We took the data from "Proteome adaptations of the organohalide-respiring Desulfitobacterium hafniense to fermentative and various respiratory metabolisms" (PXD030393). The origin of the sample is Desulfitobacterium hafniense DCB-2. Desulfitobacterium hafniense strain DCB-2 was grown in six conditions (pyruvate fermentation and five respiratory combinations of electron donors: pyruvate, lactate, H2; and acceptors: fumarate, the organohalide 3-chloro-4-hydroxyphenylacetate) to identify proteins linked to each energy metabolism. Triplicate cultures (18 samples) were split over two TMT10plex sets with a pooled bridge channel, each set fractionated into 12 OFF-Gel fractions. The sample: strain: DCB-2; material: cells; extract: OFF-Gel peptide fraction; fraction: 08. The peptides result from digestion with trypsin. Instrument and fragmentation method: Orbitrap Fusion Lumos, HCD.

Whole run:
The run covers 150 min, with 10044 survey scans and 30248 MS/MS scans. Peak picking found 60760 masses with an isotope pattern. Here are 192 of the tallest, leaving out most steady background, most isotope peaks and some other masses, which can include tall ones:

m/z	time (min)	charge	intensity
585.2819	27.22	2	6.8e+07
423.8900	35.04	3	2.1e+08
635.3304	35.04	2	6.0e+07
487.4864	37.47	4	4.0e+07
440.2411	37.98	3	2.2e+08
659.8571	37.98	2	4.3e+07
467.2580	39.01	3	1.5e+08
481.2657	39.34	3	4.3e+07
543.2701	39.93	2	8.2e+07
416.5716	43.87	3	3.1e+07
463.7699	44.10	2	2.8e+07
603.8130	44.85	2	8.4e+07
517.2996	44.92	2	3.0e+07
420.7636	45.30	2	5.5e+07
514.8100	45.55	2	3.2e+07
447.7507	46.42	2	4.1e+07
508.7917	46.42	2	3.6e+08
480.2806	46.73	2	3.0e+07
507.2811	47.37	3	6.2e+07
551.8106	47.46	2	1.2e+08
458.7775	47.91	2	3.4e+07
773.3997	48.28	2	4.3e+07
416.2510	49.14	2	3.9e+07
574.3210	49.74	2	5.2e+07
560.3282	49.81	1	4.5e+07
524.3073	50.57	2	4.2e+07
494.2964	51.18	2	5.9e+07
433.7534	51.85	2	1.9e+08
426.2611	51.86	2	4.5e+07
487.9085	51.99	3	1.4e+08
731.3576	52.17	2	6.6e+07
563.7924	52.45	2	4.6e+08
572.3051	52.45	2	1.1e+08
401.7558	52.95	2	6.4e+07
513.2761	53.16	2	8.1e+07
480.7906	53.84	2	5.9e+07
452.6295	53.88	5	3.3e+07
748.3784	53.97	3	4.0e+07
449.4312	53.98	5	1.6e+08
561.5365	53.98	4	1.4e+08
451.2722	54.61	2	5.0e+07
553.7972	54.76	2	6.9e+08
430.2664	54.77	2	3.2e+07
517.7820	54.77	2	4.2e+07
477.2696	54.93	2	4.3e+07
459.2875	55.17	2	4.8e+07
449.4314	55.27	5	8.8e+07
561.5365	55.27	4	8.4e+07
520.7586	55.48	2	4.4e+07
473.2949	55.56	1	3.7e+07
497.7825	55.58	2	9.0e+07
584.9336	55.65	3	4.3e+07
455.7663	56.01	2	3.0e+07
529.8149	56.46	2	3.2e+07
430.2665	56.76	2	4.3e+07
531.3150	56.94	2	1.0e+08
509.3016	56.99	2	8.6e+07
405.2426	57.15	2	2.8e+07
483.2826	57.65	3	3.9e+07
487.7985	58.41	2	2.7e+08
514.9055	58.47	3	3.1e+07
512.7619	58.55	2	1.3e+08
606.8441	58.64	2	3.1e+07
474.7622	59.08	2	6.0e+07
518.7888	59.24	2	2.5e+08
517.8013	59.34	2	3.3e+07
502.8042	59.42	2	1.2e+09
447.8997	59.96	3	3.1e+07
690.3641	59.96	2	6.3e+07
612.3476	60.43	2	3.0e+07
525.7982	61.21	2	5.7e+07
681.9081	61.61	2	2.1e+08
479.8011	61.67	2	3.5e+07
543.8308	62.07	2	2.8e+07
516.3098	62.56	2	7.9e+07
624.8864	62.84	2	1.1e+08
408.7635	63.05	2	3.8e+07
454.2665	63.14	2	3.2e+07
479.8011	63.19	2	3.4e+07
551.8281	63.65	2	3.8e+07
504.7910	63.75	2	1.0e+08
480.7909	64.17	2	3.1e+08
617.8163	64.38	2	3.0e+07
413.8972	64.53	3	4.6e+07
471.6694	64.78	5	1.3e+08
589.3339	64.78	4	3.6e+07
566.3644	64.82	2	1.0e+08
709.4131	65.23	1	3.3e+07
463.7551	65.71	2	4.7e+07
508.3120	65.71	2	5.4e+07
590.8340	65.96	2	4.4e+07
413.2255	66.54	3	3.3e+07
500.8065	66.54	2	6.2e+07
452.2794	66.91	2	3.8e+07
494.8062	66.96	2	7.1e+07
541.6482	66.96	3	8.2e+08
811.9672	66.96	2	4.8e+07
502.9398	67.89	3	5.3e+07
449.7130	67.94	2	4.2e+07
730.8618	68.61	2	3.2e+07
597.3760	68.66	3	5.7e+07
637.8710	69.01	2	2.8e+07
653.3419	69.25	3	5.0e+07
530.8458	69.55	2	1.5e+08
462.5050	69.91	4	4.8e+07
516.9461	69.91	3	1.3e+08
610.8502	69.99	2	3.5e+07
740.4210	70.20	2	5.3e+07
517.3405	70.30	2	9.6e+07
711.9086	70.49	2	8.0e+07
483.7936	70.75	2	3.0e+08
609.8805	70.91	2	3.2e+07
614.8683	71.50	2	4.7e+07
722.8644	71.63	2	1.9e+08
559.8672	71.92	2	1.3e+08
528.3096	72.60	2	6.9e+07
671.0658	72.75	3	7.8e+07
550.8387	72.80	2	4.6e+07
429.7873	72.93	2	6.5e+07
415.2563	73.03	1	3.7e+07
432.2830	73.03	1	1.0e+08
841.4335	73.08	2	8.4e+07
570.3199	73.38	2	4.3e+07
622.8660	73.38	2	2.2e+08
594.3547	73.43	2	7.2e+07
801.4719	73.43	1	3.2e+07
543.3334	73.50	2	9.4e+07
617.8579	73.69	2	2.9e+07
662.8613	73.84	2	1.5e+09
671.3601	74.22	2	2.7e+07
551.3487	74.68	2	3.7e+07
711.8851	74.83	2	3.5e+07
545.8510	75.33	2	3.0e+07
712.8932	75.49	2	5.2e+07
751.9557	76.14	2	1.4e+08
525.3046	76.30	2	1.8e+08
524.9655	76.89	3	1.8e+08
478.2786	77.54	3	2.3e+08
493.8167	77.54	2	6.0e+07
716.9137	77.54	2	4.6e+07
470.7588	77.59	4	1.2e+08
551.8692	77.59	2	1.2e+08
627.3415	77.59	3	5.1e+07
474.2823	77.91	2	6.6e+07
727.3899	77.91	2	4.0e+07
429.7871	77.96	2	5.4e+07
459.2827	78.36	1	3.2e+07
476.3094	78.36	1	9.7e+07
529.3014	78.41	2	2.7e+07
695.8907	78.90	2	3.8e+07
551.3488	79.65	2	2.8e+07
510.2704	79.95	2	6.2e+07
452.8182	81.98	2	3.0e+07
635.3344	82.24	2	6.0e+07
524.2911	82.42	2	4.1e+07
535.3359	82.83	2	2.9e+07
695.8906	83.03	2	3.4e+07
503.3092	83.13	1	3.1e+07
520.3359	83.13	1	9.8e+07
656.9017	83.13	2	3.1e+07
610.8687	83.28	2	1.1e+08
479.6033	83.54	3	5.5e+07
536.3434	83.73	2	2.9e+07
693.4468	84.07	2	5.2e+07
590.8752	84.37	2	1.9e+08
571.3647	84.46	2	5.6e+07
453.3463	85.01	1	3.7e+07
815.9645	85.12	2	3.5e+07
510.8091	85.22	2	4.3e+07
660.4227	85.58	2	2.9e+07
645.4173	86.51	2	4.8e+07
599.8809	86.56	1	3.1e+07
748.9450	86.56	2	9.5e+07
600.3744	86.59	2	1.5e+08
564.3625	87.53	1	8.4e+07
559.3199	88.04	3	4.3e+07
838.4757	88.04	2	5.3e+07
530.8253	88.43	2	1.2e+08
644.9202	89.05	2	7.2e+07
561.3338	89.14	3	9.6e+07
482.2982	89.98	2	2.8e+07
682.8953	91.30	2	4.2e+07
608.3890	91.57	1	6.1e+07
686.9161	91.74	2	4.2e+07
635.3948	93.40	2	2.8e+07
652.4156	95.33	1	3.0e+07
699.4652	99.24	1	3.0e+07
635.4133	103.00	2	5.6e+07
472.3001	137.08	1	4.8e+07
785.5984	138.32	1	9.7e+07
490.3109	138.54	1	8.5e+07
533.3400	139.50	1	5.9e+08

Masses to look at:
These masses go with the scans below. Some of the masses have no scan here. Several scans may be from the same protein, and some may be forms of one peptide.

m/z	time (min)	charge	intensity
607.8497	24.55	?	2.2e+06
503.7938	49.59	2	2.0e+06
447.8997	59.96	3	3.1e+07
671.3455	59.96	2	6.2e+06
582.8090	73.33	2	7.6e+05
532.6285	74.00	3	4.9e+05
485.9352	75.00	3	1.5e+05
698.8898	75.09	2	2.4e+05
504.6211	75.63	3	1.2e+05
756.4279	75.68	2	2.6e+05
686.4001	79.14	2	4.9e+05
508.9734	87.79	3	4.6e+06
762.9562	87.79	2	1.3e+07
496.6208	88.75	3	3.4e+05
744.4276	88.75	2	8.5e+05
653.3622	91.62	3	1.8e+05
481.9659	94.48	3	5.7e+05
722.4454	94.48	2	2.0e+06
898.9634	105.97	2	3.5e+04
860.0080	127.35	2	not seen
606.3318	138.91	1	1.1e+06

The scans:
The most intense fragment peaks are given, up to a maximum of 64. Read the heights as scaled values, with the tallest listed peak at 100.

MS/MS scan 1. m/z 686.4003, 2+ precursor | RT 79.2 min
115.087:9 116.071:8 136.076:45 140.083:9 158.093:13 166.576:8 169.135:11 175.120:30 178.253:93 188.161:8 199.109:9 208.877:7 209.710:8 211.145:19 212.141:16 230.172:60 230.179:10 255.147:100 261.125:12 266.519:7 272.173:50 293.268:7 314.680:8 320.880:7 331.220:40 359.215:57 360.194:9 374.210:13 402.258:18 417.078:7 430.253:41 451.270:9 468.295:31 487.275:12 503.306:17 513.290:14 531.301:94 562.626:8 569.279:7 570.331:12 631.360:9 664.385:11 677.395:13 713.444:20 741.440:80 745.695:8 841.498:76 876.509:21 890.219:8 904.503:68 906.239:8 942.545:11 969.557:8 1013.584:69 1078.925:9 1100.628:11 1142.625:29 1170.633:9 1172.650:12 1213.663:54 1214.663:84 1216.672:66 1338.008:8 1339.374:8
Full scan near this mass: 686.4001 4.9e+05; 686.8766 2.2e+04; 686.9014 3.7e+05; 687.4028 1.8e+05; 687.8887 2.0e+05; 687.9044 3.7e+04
Rank 1: [TMT6plex]-EATPLYPVPR (99%)
From: Iron-containing alcohol dehydrogenase (Dhaf_2180, B8FSK3)
Fragment ions: 136.08 [Imm-Y] | 158.09 [y1-NH3] | 175.12 [y1] | 199.11 [int TP] | 211.15 [int PL] | 230.17 [cleaved tag] | 255.15 [y2-NH3] | 261.13 [int YP] | 272.17 [y2] | 331.22 [a1] | 359.22 [b1] | 360.19 [int YPV] | 374.21 [int PLY] | 402.26 [a2] | 430.25 [b2] | 451.27 [y4-NH3] | 468.30 [y4] | 503.31 [a3] | 513.29 [b3-H2O] | 531.30 [b3] | 570.33 [int PLYPV] | 631.36 [y5] | 677.40 [prec-H2O 2+] | 713.44 [a5] | 741.44 [b5] | 841.50 [y7] | 876.51 [a6] | 904.50 [b6] | 942.55 [y8] | 1013.58 [y9] | 1100.63 [b8]

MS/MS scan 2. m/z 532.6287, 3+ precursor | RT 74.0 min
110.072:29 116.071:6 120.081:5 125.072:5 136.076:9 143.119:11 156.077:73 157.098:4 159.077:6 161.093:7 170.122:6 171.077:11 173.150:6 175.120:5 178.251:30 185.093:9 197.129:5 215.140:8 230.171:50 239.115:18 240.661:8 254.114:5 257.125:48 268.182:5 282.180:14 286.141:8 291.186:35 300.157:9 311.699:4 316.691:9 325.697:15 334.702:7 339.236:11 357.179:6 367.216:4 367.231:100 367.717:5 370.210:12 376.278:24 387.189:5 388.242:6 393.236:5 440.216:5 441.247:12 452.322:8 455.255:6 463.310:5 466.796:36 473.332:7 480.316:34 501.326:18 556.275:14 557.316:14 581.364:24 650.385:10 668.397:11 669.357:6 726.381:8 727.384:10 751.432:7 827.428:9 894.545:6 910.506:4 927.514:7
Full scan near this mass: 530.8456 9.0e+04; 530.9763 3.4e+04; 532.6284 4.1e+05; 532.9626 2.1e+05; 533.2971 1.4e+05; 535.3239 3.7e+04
Rank 1: [TMT6plex]-HITSTTGLDALTH (99%)
From: Iron-containing alcohol dehydrogenase (Dhaf_2180, B8FSK3)
Fragment ions: 110.07 [Imm-H] | 156.08 [y1] | 159.08 [int TG] | 197.13 [int IT-H2O] | 215.14 [int IT] | 230.17 [cleaved tag] | 239.12 [y2-H2O] | 240.66 [b2 2+] | 257.13 [y2] | 282.18 [b3-H2O 2+] | 286.14 [int GLD] | 291.19 [b3 2+] | 300.16 [int LDA] | 325.70 [b4-H2O 2+] | 334.70 [b4 2+] | 339.24 [a1] | 357.18 [int GLDA] | 367.23 [b1] | 370.21 [y3] | 387.19 [int TGLD] | 441.25 [y4] | 452.32 [a2] | 455.26 [b7-H2O 2+] | 480.32 [b2] | 556.28 [y5] | 581.36 [b3] | 650.39 [b4-H2O] | 668.40 [b4] | 669.36 [y6] | 726.38 [y7] | 751.43 [b5-H2O] | 827.43 [y8] | 927.51 [b7]

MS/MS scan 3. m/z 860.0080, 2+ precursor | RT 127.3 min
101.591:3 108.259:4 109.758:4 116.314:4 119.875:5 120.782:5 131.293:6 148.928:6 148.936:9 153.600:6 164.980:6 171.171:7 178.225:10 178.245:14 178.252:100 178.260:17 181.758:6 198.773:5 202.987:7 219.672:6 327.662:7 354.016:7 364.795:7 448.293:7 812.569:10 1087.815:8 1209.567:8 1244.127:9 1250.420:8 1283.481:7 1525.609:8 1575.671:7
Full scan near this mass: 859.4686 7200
Rank 1: unknown

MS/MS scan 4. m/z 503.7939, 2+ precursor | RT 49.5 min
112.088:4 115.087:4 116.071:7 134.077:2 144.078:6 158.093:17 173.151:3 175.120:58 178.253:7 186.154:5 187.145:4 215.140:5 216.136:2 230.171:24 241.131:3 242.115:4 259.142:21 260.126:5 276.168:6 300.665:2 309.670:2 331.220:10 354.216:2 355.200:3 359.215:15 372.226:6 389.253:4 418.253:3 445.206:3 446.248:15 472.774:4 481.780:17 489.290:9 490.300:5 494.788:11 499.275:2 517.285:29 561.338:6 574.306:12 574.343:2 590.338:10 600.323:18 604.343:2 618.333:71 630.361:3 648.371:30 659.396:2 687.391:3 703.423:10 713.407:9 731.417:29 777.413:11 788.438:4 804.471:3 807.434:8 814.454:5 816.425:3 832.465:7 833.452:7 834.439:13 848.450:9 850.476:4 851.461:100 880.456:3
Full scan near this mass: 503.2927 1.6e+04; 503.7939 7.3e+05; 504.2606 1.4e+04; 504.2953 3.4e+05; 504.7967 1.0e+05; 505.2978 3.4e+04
Rank 1: [TMT6plex]-ESATLTR (99%)
From: Uncharacterized protein (Dhaf_3159, B8G1C9)
Fragment ions: 112.09 [Imm-R-NH3] | 158.09 [y1-NH3] | 175.12 [y1] | 187.15 [int TL-CO] | 215.14 [int TL] | 230.17 [cleaved tag] | 242.12 [int SAT-H2O] | 259.14 [y2-NH3] | 260.13 [int SAT] | 276.17 [y2] | 331.22 [a1] | 359.22 [b1] | 372.23 [y3-NH3] | 389.25 [y3] | 418.25 [a2] | 446.25 [b2] | 489.29 [a3] | 490.30 [y4] | 494.79 [prec-H2O 2+] | 499.28 [b3-H2O] | 517.29 [b3] | 561.34 [y5] | 590.34 [a4] | 600.32 [b4-H2O] | 618.33 [b4] | 630.36 [y6-H2O] | 648.37 [y6] | 703.42 [a5] | 713.41 [b5-H2O] | 731.42 [b5] | 804.47 [a6] | 814.45 [b6-H2O] | 832.47 [b6]

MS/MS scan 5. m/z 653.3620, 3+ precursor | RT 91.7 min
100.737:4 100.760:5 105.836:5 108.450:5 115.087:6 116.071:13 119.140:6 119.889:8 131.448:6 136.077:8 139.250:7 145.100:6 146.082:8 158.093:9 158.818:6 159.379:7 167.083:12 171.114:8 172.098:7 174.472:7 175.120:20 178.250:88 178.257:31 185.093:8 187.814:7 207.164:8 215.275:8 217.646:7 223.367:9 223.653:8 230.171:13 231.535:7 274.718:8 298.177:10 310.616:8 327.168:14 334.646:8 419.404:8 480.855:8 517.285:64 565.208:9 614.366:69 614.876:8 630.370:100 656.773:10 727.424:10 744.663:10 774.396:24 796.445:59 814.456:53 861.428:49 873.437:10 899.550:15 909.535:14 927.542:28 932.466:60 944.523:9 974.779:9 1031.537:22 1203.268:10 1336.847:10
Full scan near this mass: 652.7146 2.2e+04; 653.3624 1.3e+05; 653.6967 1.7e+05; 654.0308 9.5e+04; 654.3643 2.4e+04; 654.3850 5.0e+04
Rank 1: [TMT6plex]-GTEIPSLVASC[Carbamidomethyl]PTGAIR (99%)
From: Sulfite reductase, dissimilatory-type beta subunit (Dhaf_0253, B8G0Q2)
Fragment ions: 158.09 [y1-NH3] | 167.08 [int PS-H2O] | 171.11 [int VA] | 175.12 [y1] | 185.09 [int PS] | 230.17 [cleaved tag] | 298.18 [int IPS] | 327.17 [int PTGA] | 517.29 [b3] | 614.37 [y6] | 630.37 [b4] | 727.42 [b5] | 774.40 [y7] | 796.45 [b6-H2O] | 814.46 [b6] | 861.43 [y8] | 899.55 [a7] | 909.54 [b7-H2O] | 927.54 [b7] | 932.47 [y9] | 1031.54 [y10]

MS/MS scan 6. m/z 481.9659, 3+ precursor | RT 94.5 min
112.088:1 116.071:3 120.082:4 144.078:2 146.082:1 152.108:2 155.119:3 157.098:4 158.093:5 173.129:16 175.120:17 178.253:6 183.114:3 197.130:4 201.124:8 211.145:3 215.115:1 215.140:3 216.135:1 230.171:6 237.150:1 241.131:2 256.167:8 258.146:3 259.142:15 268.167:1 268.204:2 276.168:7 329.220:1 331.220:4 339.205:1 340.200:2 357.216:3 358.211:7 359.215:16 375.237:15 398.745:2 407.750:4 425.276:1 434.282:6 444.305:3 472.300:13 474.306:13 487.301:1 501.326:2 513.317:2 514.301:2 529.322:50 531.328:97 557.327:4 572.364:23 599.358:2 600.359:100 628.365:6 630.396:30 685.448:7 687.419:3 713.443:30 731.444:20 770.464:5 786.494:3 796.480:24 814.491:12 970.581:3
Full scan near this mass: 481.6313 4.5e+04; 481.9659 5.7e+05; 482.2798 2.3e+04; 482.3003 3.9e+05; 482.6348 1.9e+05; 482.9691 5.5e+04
Rank 1: [TMT6plex]-ELGALTVGVVTR (99%)
From: Cell division protein FtsZ (ftsZ, B8FT51)
Fragment ions: 112.09 [Imm-R-NH3] | 157.10 [int VG] | 158.09 [y1-NH3] | 173.13 [int TV-CO] | 175.12 [y1] | 183.11 [int TV-H2O] | 197.13 [int LT-H2O] | 201.12 [int TV] | 215.14 [int LT] | 230.17 [cleaved tag] | 256.17 [int VGV] | 258.15 [int TVG] | 259.14 [y2-NH3] | 276.17 [y2] | 331.22 [a1] | 357.22 [int TVGV] | 358.21 [y3-NH3] | 359.22 [b1] | 375.24 [y3] | 444.31 [a2] | 472.30 [b2] | 474.31 [y4] | 501.33 [a3] | 513.32 [y5-H2O] | 514.30 [y5-NH3] | 529.32 [b3] | 531.33 [y5] | 572.36 [a4] | 600.36 [b4] | 630.40 [y6] | 685.45 [a5] | 713.44 [b5] | 731.44 [y7] | 786.49 [a6] | 796.48 [b6-H2O] | 814.49 [b6] | 970.58 [b8]

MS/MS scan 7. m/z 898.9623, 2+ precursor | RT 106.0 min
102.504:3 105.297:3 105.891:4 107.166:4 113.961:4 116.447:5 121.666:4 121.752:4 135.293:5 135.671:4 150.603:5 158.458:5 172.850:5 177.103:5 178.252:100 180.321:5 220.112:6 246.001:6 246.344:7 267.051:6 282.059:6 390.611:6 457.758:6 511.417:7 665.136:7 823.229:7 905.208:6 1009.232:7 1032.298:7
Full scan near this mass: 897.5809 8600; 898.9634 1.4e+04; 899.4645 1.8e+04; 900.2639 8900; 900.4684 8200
Rank 1: none found

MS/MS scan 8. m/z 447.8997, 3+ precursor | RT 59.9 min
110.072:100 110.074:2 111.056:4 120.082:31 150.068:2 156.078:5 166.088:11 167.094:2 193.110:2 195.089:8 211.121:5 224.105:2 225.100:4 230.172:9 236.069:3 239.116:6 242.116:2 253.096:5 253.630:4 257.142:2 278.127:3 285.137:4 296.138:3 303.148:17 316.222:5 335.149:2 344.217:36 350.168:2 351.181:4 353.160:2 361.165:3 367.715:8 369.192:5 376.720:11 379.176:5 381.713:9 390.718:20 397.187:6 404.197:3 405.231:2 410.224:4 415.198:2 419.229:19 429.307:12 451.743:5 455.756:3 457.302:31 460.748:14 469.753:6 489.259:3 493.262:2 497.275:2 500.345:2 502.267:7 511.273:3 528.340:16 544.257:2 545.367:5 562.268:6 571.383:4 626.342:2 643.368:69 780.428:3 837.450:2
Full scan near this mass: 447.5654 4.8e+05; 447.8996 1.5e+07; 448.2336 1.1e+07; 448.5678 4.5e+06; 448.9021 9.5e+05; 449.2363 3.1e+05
Rank 1: [TMT6plex]-NLADHGTTHF (99%)
From: NAD-dependent epimerase/dehydratase (Dhaf_4463, B8FVR4)
Fragment ions: 110.07 [Imm-H] | 120.08 [Imm-F] | 166.09 [y1] | 167.09 [int HG-CO] | 195.09 [int HG] | 211.12 [int TH-CO] | 225.10 [int DH-CO] | 230.17 [cleaved tag] | 239.12 [int TH] | 253.10 [int DH] | 278.13 [int HGT-H2O] | 285.14 [y2-H2O] | 296.14 [int HGT] | 303.15 [y2] | 316.22 [a1] | 344.22 [b1] | 350.17 [y6 2+] | 381.71 [b5-H2O 2+] | 390.72 [b5 2+] | 397.19 [int HGTT] | 404.20 [y3] | 410.22 [b6-H2O 2+] | 419.23 [b6 2+] | 429.31 [a2] | 457.30 [b2] | 460.75 [b7-H2O 2+] | 469.75 [b7 2+] | 500.35 [a3] | 511.27 [b8-H2O 2+] | 528.34 [b3] | 544.26 [y5-H2O] | 562.27 [y5] | 626.34 [b4-NH3] | 643.37 [b4] | 780.43 [b5] | 837.45 [b6]

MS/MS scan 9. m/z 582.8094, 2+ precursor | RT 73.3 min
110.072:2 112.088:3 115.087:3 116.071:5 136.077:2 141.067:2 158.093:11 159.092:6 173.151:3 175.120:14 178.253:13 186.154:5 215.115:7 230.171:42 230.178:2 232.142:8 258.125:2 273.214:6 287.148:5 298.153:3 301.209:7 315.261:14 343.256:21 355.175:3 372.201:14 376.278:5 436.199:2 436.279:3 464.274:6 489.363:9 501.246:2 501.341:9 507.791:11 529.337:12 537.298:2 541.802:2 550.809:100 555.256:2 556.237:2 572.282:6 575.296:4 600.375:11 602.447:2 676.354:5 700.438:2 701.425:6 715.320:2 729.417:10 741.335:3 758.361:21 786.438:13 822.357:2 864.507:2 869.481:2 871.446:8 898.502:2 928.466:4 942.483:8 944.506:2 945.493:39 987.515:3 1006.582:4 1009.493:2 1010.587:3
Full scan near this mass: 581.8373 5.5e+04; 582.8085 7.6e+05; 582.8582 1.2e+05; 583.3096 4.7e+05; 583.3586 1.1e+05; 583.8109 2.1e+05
Rank 1: [TMT6plex]-LWAEGM[Oxidation]GR (99%)
From: Uncharacterized protein (Dhaf_0247, B8G0P6)
Fragment ions: 112.09 [Imm-R-NH3] | 158.09 [y1-NH3] | 159.09 [Imm-W] | 175.12 [y1] | 215.12 [y2-NH3] | 230.17 [cleaved tag] | 232.14 [y2] | 315.26 [a1] | 343.26 [b1] | 372.20 [y4-CH4SO] | 436.20 [y4] | 501.25 [y5-CH4SO] | 501.34 [a2] | 529.34 [b2] | 550.81 [prec-CH4SO 2+] | 572.28 [y6-CH4SO] | 600.38 [b3] | 701.43 [a4] | 729.42 [b4] | 758.36 [y7-CH4SO] | 786.44 [b5] | 822.36 [y7] | 869.48 [b6-CH4SO]

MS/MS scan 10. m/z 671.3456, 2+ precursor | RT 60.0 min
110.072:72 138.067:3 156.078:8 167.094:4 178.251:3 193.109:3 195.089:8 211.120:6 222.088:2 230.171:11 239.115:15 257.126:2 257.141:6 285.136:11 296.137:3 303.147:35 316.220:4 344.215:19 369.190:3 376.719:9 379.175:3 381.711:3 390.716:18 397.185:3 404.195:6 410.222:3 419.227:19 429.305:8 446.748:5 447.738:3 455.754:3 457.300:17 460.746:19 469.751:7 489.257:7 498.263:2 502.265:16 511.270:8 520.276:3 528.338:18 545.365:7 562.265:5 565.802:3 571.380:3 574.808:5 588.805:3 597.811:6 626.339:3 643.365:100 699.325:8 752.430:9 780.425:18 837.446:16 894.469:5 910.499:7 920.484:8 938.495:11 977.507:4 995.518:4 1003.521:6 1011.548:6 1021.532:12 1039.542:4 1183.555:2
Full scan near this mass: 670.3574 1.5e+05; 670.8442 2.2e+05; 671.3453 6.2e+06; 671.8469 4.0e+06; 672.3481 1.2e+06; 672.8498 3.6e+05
The same neutral mass as scan 8, at another charge and at about the same time. The peaks in common include that scan's b5, b5 2+, b6, b6 2+, b7 2+, y2, y3 and y5.
Rank 1: [TMT6plex]-NLADHGTTHF (99%)
From: NAD-dependent epimerase/dehydratase (Dhaf_4463, B8FVR4)
Fragment ions: 110.07 [Imm-H] | 167.09 [int HG-CO] | 195.09 [int HG] | 211.12 [int TH-CO] | 230.17 [cleaved tag] | 239.12 [int TH] | 285.14 [y2-H2O] | 296.14 [int HGT] | 303.15 [y2] | 316.22 [a1] | 344.22 [b1] | 381.71 [b5-H2O 2+] | 390.72 [b5 2+] | 397.19 [int HGTT] | 404.20 [y3] | 410.22 [b6-H2O 2+] | 419.23 [b6 2+] | 429.31 [a2] | 457.30 [b2] | 460.75 [b7-H2O 2+] | 469.75 [b7 2+] | 511.27 [b8-H2O 2+] | 520.28 [b8 2+] | 528.34 [b3] | 562.27 [y5] | 588.81 [b9 2+] | 626.34 [b4-NH3] | 643.37 [b4] | 699.33 [y6] | 752.43 [a5] | 780.43 [b5] | 837.45 [b6] | 910.50 [a7] | 920.48 [b7-H2O] | 938.50 [b7] | 1011.55 [a8] | 1021.53 [b8-H2O] | 1039.54 [b8]

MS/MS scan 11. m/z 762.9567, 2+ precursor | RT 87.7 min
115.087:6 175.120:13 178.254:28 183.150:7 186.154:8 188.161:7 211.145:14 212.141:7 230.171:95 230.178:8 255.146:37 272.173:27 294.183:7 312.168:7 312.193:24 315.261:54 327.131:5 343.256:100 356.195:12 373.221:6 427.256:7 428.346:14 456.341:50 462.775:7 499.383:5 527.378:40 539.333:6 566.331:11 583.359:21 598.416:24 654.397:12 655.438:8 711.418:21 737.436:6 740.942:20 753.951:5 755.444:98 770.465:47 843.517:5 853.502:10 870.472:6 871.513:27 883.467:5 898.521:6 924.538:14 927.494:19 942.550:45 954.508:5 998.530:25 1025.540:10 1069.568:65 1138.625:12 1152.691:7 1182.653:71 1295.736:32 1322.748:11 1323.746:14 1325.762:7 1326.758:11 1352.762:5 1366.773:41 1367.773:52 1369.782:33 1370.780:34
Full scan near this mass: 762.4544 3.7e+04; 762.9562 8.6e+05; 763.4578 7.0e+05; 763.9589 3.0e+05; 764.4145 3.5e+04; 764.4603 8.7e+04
Rank 1: [TMT6plex]-LIAAGDTAPLTPR (99%)
From: Hydrogen:quinone oxidoreductase (Dhaf_2742, B8FWF6)
Fragment ions: 175.12 [y1] | 183.15 [int PL-CO] | 211.15 [int PL] | 230.17 [cleaved tag] | 255.15 [y2-NH3] | 272.17 [y2] | 294.18 [int PLT-H2O] | 312.19 [int PLT] | 315.26 [a1] | 343.26 [b1] | 356.20 [y3-NH3] | 373.22 [y3] | 428.35 [a2] | 456.34 [b2] | 499.38 [a3] | 527.38 [b3] | 566.33 [y5-NH3] | 583.36 [y5] | 598.42 [b4] | 654.40 [y6] | 655.44 [b5] | 737.44 [y7-H2O] | 753.95 [prec-H2O 2+] | 755.44 [y7] | 770.47 [b6] | 843.52 [a7] | 853.50 [b7-H2O] | 870.47 [y8] | 871.51 [b7] | 924.54 [b8-H2O] | 927.49 [y9] | 942.55 [b8] | 998.53 [y10] | 1069.57 [y11] | 1152.69 [b10] | 1182.65 [y12]

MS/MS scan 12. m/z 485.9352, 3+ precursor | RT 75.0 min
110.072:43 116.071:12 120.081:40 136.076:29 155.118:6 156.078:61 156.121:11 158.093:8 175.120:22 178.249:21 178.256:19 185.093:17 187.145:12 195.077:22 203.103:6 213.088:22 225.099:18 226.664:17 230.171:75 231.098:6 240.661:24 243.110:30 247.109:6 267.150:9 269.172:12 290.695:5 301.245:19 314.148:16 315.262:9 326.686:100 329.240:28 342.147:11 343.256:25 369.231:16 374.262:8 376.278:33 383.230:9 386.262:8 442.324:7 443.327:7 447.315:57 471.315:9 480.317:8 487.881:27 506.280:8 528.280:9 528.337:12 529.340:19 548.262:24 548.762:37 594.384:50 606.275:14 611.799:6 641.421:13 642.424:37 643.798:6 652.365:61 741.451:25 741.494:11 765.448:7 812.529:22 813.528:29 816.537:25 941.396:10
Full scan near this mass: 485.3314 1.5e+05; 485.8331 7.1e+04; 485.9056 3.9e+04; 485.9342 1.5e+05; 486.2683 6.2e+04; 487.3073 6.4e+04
Rank 1: [TMT6plex]-LHGDIYTIASH (99%)
From: PEGA domain-containing protein (Dhaf_4294, B8FUM9)
Fragment ions: 110.07 [Imm-H] | 136.08 [Imm-Y] | 156.08 [y1] | 225.10 [y2-H2O] | 230.17 [cleaved tag] | 240.66 [b2 2+] | 243.11 [y2] | 269.17 [b3 2+] | 314.15 [y3] | 315.26 [a1] | 326.69 [b4 2+] | 343.26 [b1] | 383.23 [b5 2+] | 480.32 [b2] | 506.28 [b7-H2O 2+] | 528.28 [y5] | 548.26 [y10-H2O 2+] | 652.37 [b4] | 765.45 [b5]

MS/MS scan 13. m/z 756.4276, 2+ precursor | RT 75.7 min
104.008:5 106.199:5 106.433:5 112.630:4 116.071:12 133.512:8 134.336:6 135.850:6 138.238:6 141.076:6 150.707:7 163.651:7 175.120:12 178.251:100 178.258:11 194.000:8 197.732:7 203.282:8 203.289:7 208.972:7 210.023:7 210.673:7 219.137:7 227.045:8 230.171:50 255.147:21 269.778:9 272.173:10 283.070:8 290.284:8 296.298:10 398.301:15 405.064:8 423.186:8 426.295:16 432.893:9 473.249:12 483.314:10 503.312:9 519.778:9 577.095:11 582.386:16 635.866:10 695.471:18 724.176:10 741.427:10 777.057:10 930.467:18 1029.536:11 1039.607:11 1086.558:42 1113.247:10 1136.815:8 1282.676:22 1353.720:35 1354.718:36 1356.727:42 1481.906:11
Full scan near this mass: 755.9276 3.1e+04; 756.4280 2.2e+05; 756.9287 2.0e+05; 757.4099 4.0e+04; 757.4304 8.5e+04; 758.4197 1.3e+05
Rank 1: [TMT6plex]-PVGVLTGGENSPR (99%)
From: Precorrin-6y C5,15-methyltransferase (Decarboxylating), CbiE subunit (Dhaf_1296, B8G234)
Fragment ions: 175.12 [y1] | 230.17 [cleaved tag] | 255.15 [y2-NH3] | 272.17 [y2] | 398.30 [a2] | 426.30 [b2] | 473.25 [y4] | 483.31 [b3] | 582.39 [b4] | 695.47 [b5] | 930.47 [y9] | 1029.54 [y10] | 1039.61 [b9] | 1086.56 [y11]

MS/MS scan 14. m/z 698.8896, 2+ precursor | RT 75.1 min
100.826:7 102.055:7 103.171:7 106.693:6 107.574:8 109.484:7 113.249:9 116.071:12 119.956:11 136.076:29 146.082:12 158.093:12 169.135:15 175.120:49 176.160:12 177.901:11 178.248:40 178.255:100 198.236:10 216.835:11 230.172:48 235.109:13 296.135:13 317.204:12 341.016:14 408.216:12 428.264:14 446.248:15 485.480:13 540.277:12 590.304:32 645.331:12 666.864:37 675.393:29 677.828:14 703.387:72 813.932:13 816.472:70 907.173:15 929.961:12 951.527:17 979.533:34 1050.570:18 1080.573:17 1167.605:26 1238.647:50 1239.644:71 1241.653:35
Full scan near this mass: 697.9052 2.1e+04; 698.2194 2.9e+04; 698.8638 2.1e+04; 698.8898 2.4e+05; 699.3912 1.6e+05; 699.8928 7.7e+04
Rank 1: [TMT6plex]-SESGIIYAATR (98%)
From: DNA helicase RecQ (Dhaf_2928, B8FYM8)
Fragment ions: 102.06 [Imm-E] | 136.08 [Imm-Y] | 158.09 [y1-NH3] | 175.12 [y1] | 230.17 [cleaved tag] | 317.20 [b1] | 446.25 [b2] | 590.30 [b4] | 675.39 [a5] | 703.39 [b5] | 816.47 [b6] | 951.53 [y9] | 979.53 [b7] | 1050.57 [b8] | 1080.57 [y10]

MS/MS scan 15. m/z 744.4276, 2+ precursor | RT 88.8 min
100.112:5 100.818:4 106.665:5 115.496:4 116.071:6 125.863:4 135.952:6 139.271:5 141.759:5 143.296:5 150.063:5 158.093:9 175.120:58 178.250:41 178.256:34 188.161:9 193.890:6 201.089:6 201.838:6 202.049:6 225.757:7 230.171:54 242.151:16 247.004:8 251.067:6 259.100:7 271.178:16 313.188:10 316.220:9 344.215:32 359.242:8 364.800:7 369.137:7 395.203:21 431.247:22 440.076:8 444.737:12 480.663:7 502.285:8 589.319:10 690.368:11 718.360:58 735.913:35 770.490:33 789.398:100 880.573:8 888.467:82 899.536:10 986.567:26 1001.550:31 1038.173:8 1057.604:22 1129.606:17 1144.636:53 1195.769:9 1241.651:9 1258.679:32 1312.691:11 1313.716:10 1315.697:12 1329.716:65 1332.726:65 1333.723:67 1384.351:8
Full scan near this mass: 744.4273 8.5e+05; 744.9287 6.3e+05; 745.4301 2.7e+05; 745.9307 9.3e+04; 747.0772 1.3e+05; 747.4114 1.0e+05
Rank 1: [TMT6plex]-NSASEAVLQALR (99%)
From: Flavodoxin-like fold domain-containing protein (Dhaf_2133, B8FS31)
Fragment ions: 158.09 [y1-NH3] | 175.12 [y1] | 201.09 [int EA] | 230.17 [cleaved tag] | 242.15 [int LQ] | 271.18 [y2-NH3] | 313.19 [int LQA] | 316.22 [a1] | 344.22 [b1] | 359.24 [y3] | 431.25 [b2] | 502.29 [b3] | 589.32 [b4] | 690.37 [a5] | 718.36 [b5] | 735.91 [prec-NH3 2+] | 770.49 [y7] | 789.40 [b6] | 888.47 [b7] | 899.54 [y8] | 986.57 [y9] | 1001.55 [b8] | 1057.60 [y10] | 1129.61 [b9] | 1144.64 [y11]

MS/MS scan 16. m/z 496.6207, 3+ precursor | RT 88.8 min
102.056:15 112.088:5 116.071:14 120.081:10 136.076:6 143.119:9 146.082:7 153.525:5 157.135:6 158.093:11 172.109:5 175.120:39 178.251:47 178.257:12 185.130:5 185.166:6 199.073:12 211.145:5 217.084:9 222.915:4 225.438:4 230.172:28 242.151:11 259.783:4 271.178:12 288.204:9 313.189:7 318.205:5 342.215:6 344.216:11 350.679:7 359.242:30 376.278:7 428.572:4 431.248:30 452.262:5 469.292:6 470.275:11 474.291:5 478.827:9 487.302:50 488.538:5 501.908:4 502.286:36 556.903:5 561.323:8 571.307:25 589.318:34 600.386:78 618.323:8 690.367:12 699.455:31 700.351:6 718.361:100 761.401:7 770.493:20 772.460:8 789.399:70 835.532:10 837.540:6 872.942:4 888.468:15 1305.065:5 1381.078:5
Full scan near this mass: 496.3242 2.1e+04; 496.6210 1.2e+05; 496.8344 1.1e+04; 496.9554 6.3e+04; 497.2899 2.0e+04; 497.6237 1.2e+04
The same neutral mass as scan 15, at another charge and at about the same time. Recurring here: scan 15's b3, b4, b5, b6, b7, y1, y3 and y7.
Rank 1: [TMT6plex]-NSASEAVLQALR (99%)
From: Flavodoxin-like fold domain-containing protein (Dhaf_2133, B8FS31)
Fragment ions: 102.06 [Imm-E] | 112.09 [Imm-R-NH3] | 157.14 [int AL-CO] | 158.09 [y1-NH3] | 175.12 [y1] | 185.13 [int AL] | 199.07 [int SE-H2O] | 217.08 [int SE] | 230.17 [cleaved tag] | 242.15 [int LQ] | 271.18 [y2-NH3] | 288.20 [y2] | 313.19 [int LQA] | 342.22 [y3-NH3] | 344.22 [b1] | 359.24 [y3] | 431.25 [b2] | 469.29 [y4-H2O] | 470.28 [y4-NH3] | 474.29 [a3] | 487.30 [y4] | 502.29 [b3] | 561.32 [a4] | 571.31 [b4-H2O] | 589.32 [b4] | 600.39 [y5] | 690.37 [a5] | 699.46 [y6] | 700.35 [b5-H2O] | 718.36 [b5] | 761.40 [a6] | 770.49 [y7] | 789.40 [b6] | 888.47 [b7]

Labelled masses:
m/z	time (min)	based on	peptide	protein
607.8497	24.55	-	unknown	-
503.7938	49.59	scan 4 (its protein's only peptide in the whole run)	[TMT6plex]-ESATLTR	Uncharacterized protein (B8G1C9) (rests on one peptide)
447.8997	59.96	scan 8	[TMT6plex]-NLADHGTTHF	NAD-dependent epimerase/dehydratase (B8FVR4)
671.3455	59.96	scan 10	[TMT6plex]-NLADHGTTHF	NAD-dependent epimerase/dehydratase (B8FVR4)
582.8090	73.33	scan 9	[TMT6plex]-LWAEGM[Oxidation]GR	Uncharacterized protein (B8G0P6)
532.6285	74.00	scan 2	[TMT6plex]-HITSTTGLDALTH	Iron-containing alcohol dehydrogenase (B8FSK3)
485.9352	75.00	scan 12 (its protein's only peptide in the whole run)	[TMT6plex]-LHGDIYTIASH	PEGA domain-containing protein (B8FUM9) (rests on one peptide)
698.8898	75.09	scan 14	[TMT6plex]-SESGIIYAATR	DNA helicase RecQ (B8FYM8)
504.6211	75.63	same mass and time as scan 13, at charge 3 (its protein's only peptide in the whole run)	[TMT6plex]-PVGVLTGGENSPR	Precorrin-6y C5,15-methyltransferase (Decarboxylating), CbiE subunit (B8G234) (rests on one peptide)
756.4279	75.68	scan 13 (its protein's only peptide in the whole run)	[TMT6plex]-PVGVLTGGENSPR	Precorrin-6y C5,15-methyltransferase (Decarboxylating), CbiE subunit (B8G234) (rests on one peptide)
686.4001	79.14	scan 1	[TMT6plex]-EATPLYPVPR	Iron-containing alcohol dehydrogenase (B8FSK3)
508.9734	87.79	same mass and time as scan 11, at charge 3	[TMT6plex]-LIAAGDTAPLTPR	Hydrogen:quinone oxidoreductase (B8FWF6)
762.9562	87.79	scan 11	[TMT6plex]-LIAAGDTAPLTPR	Hydrogen:quinone oxidoreductase (B8FWF6)
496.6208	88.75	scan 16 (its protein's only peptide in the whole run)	[TMT6plex]-NSASEAVLQALR	Flavodoxin-like fold domain-containing protein (B8FS31) (rests on one peptide)
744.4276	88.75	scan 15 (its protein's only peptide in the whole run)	[TMT6plex]-NSASEAVLQALR	Flavodoxin-like fold domain-containing protein (B8FS31) (rests on one peptide)
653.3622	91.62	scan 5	[TMT6plex]-GTEIPSLVASC[Carbamidomethyl]PTGAIR	Sulfite reductase, dissimilatory-type beta subunit (B8G0Q2)
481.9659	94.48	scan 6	[TMT6plex]-ELGALTVGVVTR	ftsZ
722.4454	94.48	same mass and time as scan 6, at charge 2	[TMT6plex]-ELGALTVGVVTR	ftsZ
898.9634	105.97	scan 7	unknown	-
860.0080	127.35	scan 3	unknown	-
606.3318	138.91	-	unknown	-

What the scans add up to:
- Scans 1 and 2: 2 peptides of Iron-containing alcohol dehydrogenase (Dhaf_2180, B8FSK3). These scans cover residues 202-214 and 374-383 of its 405 residues.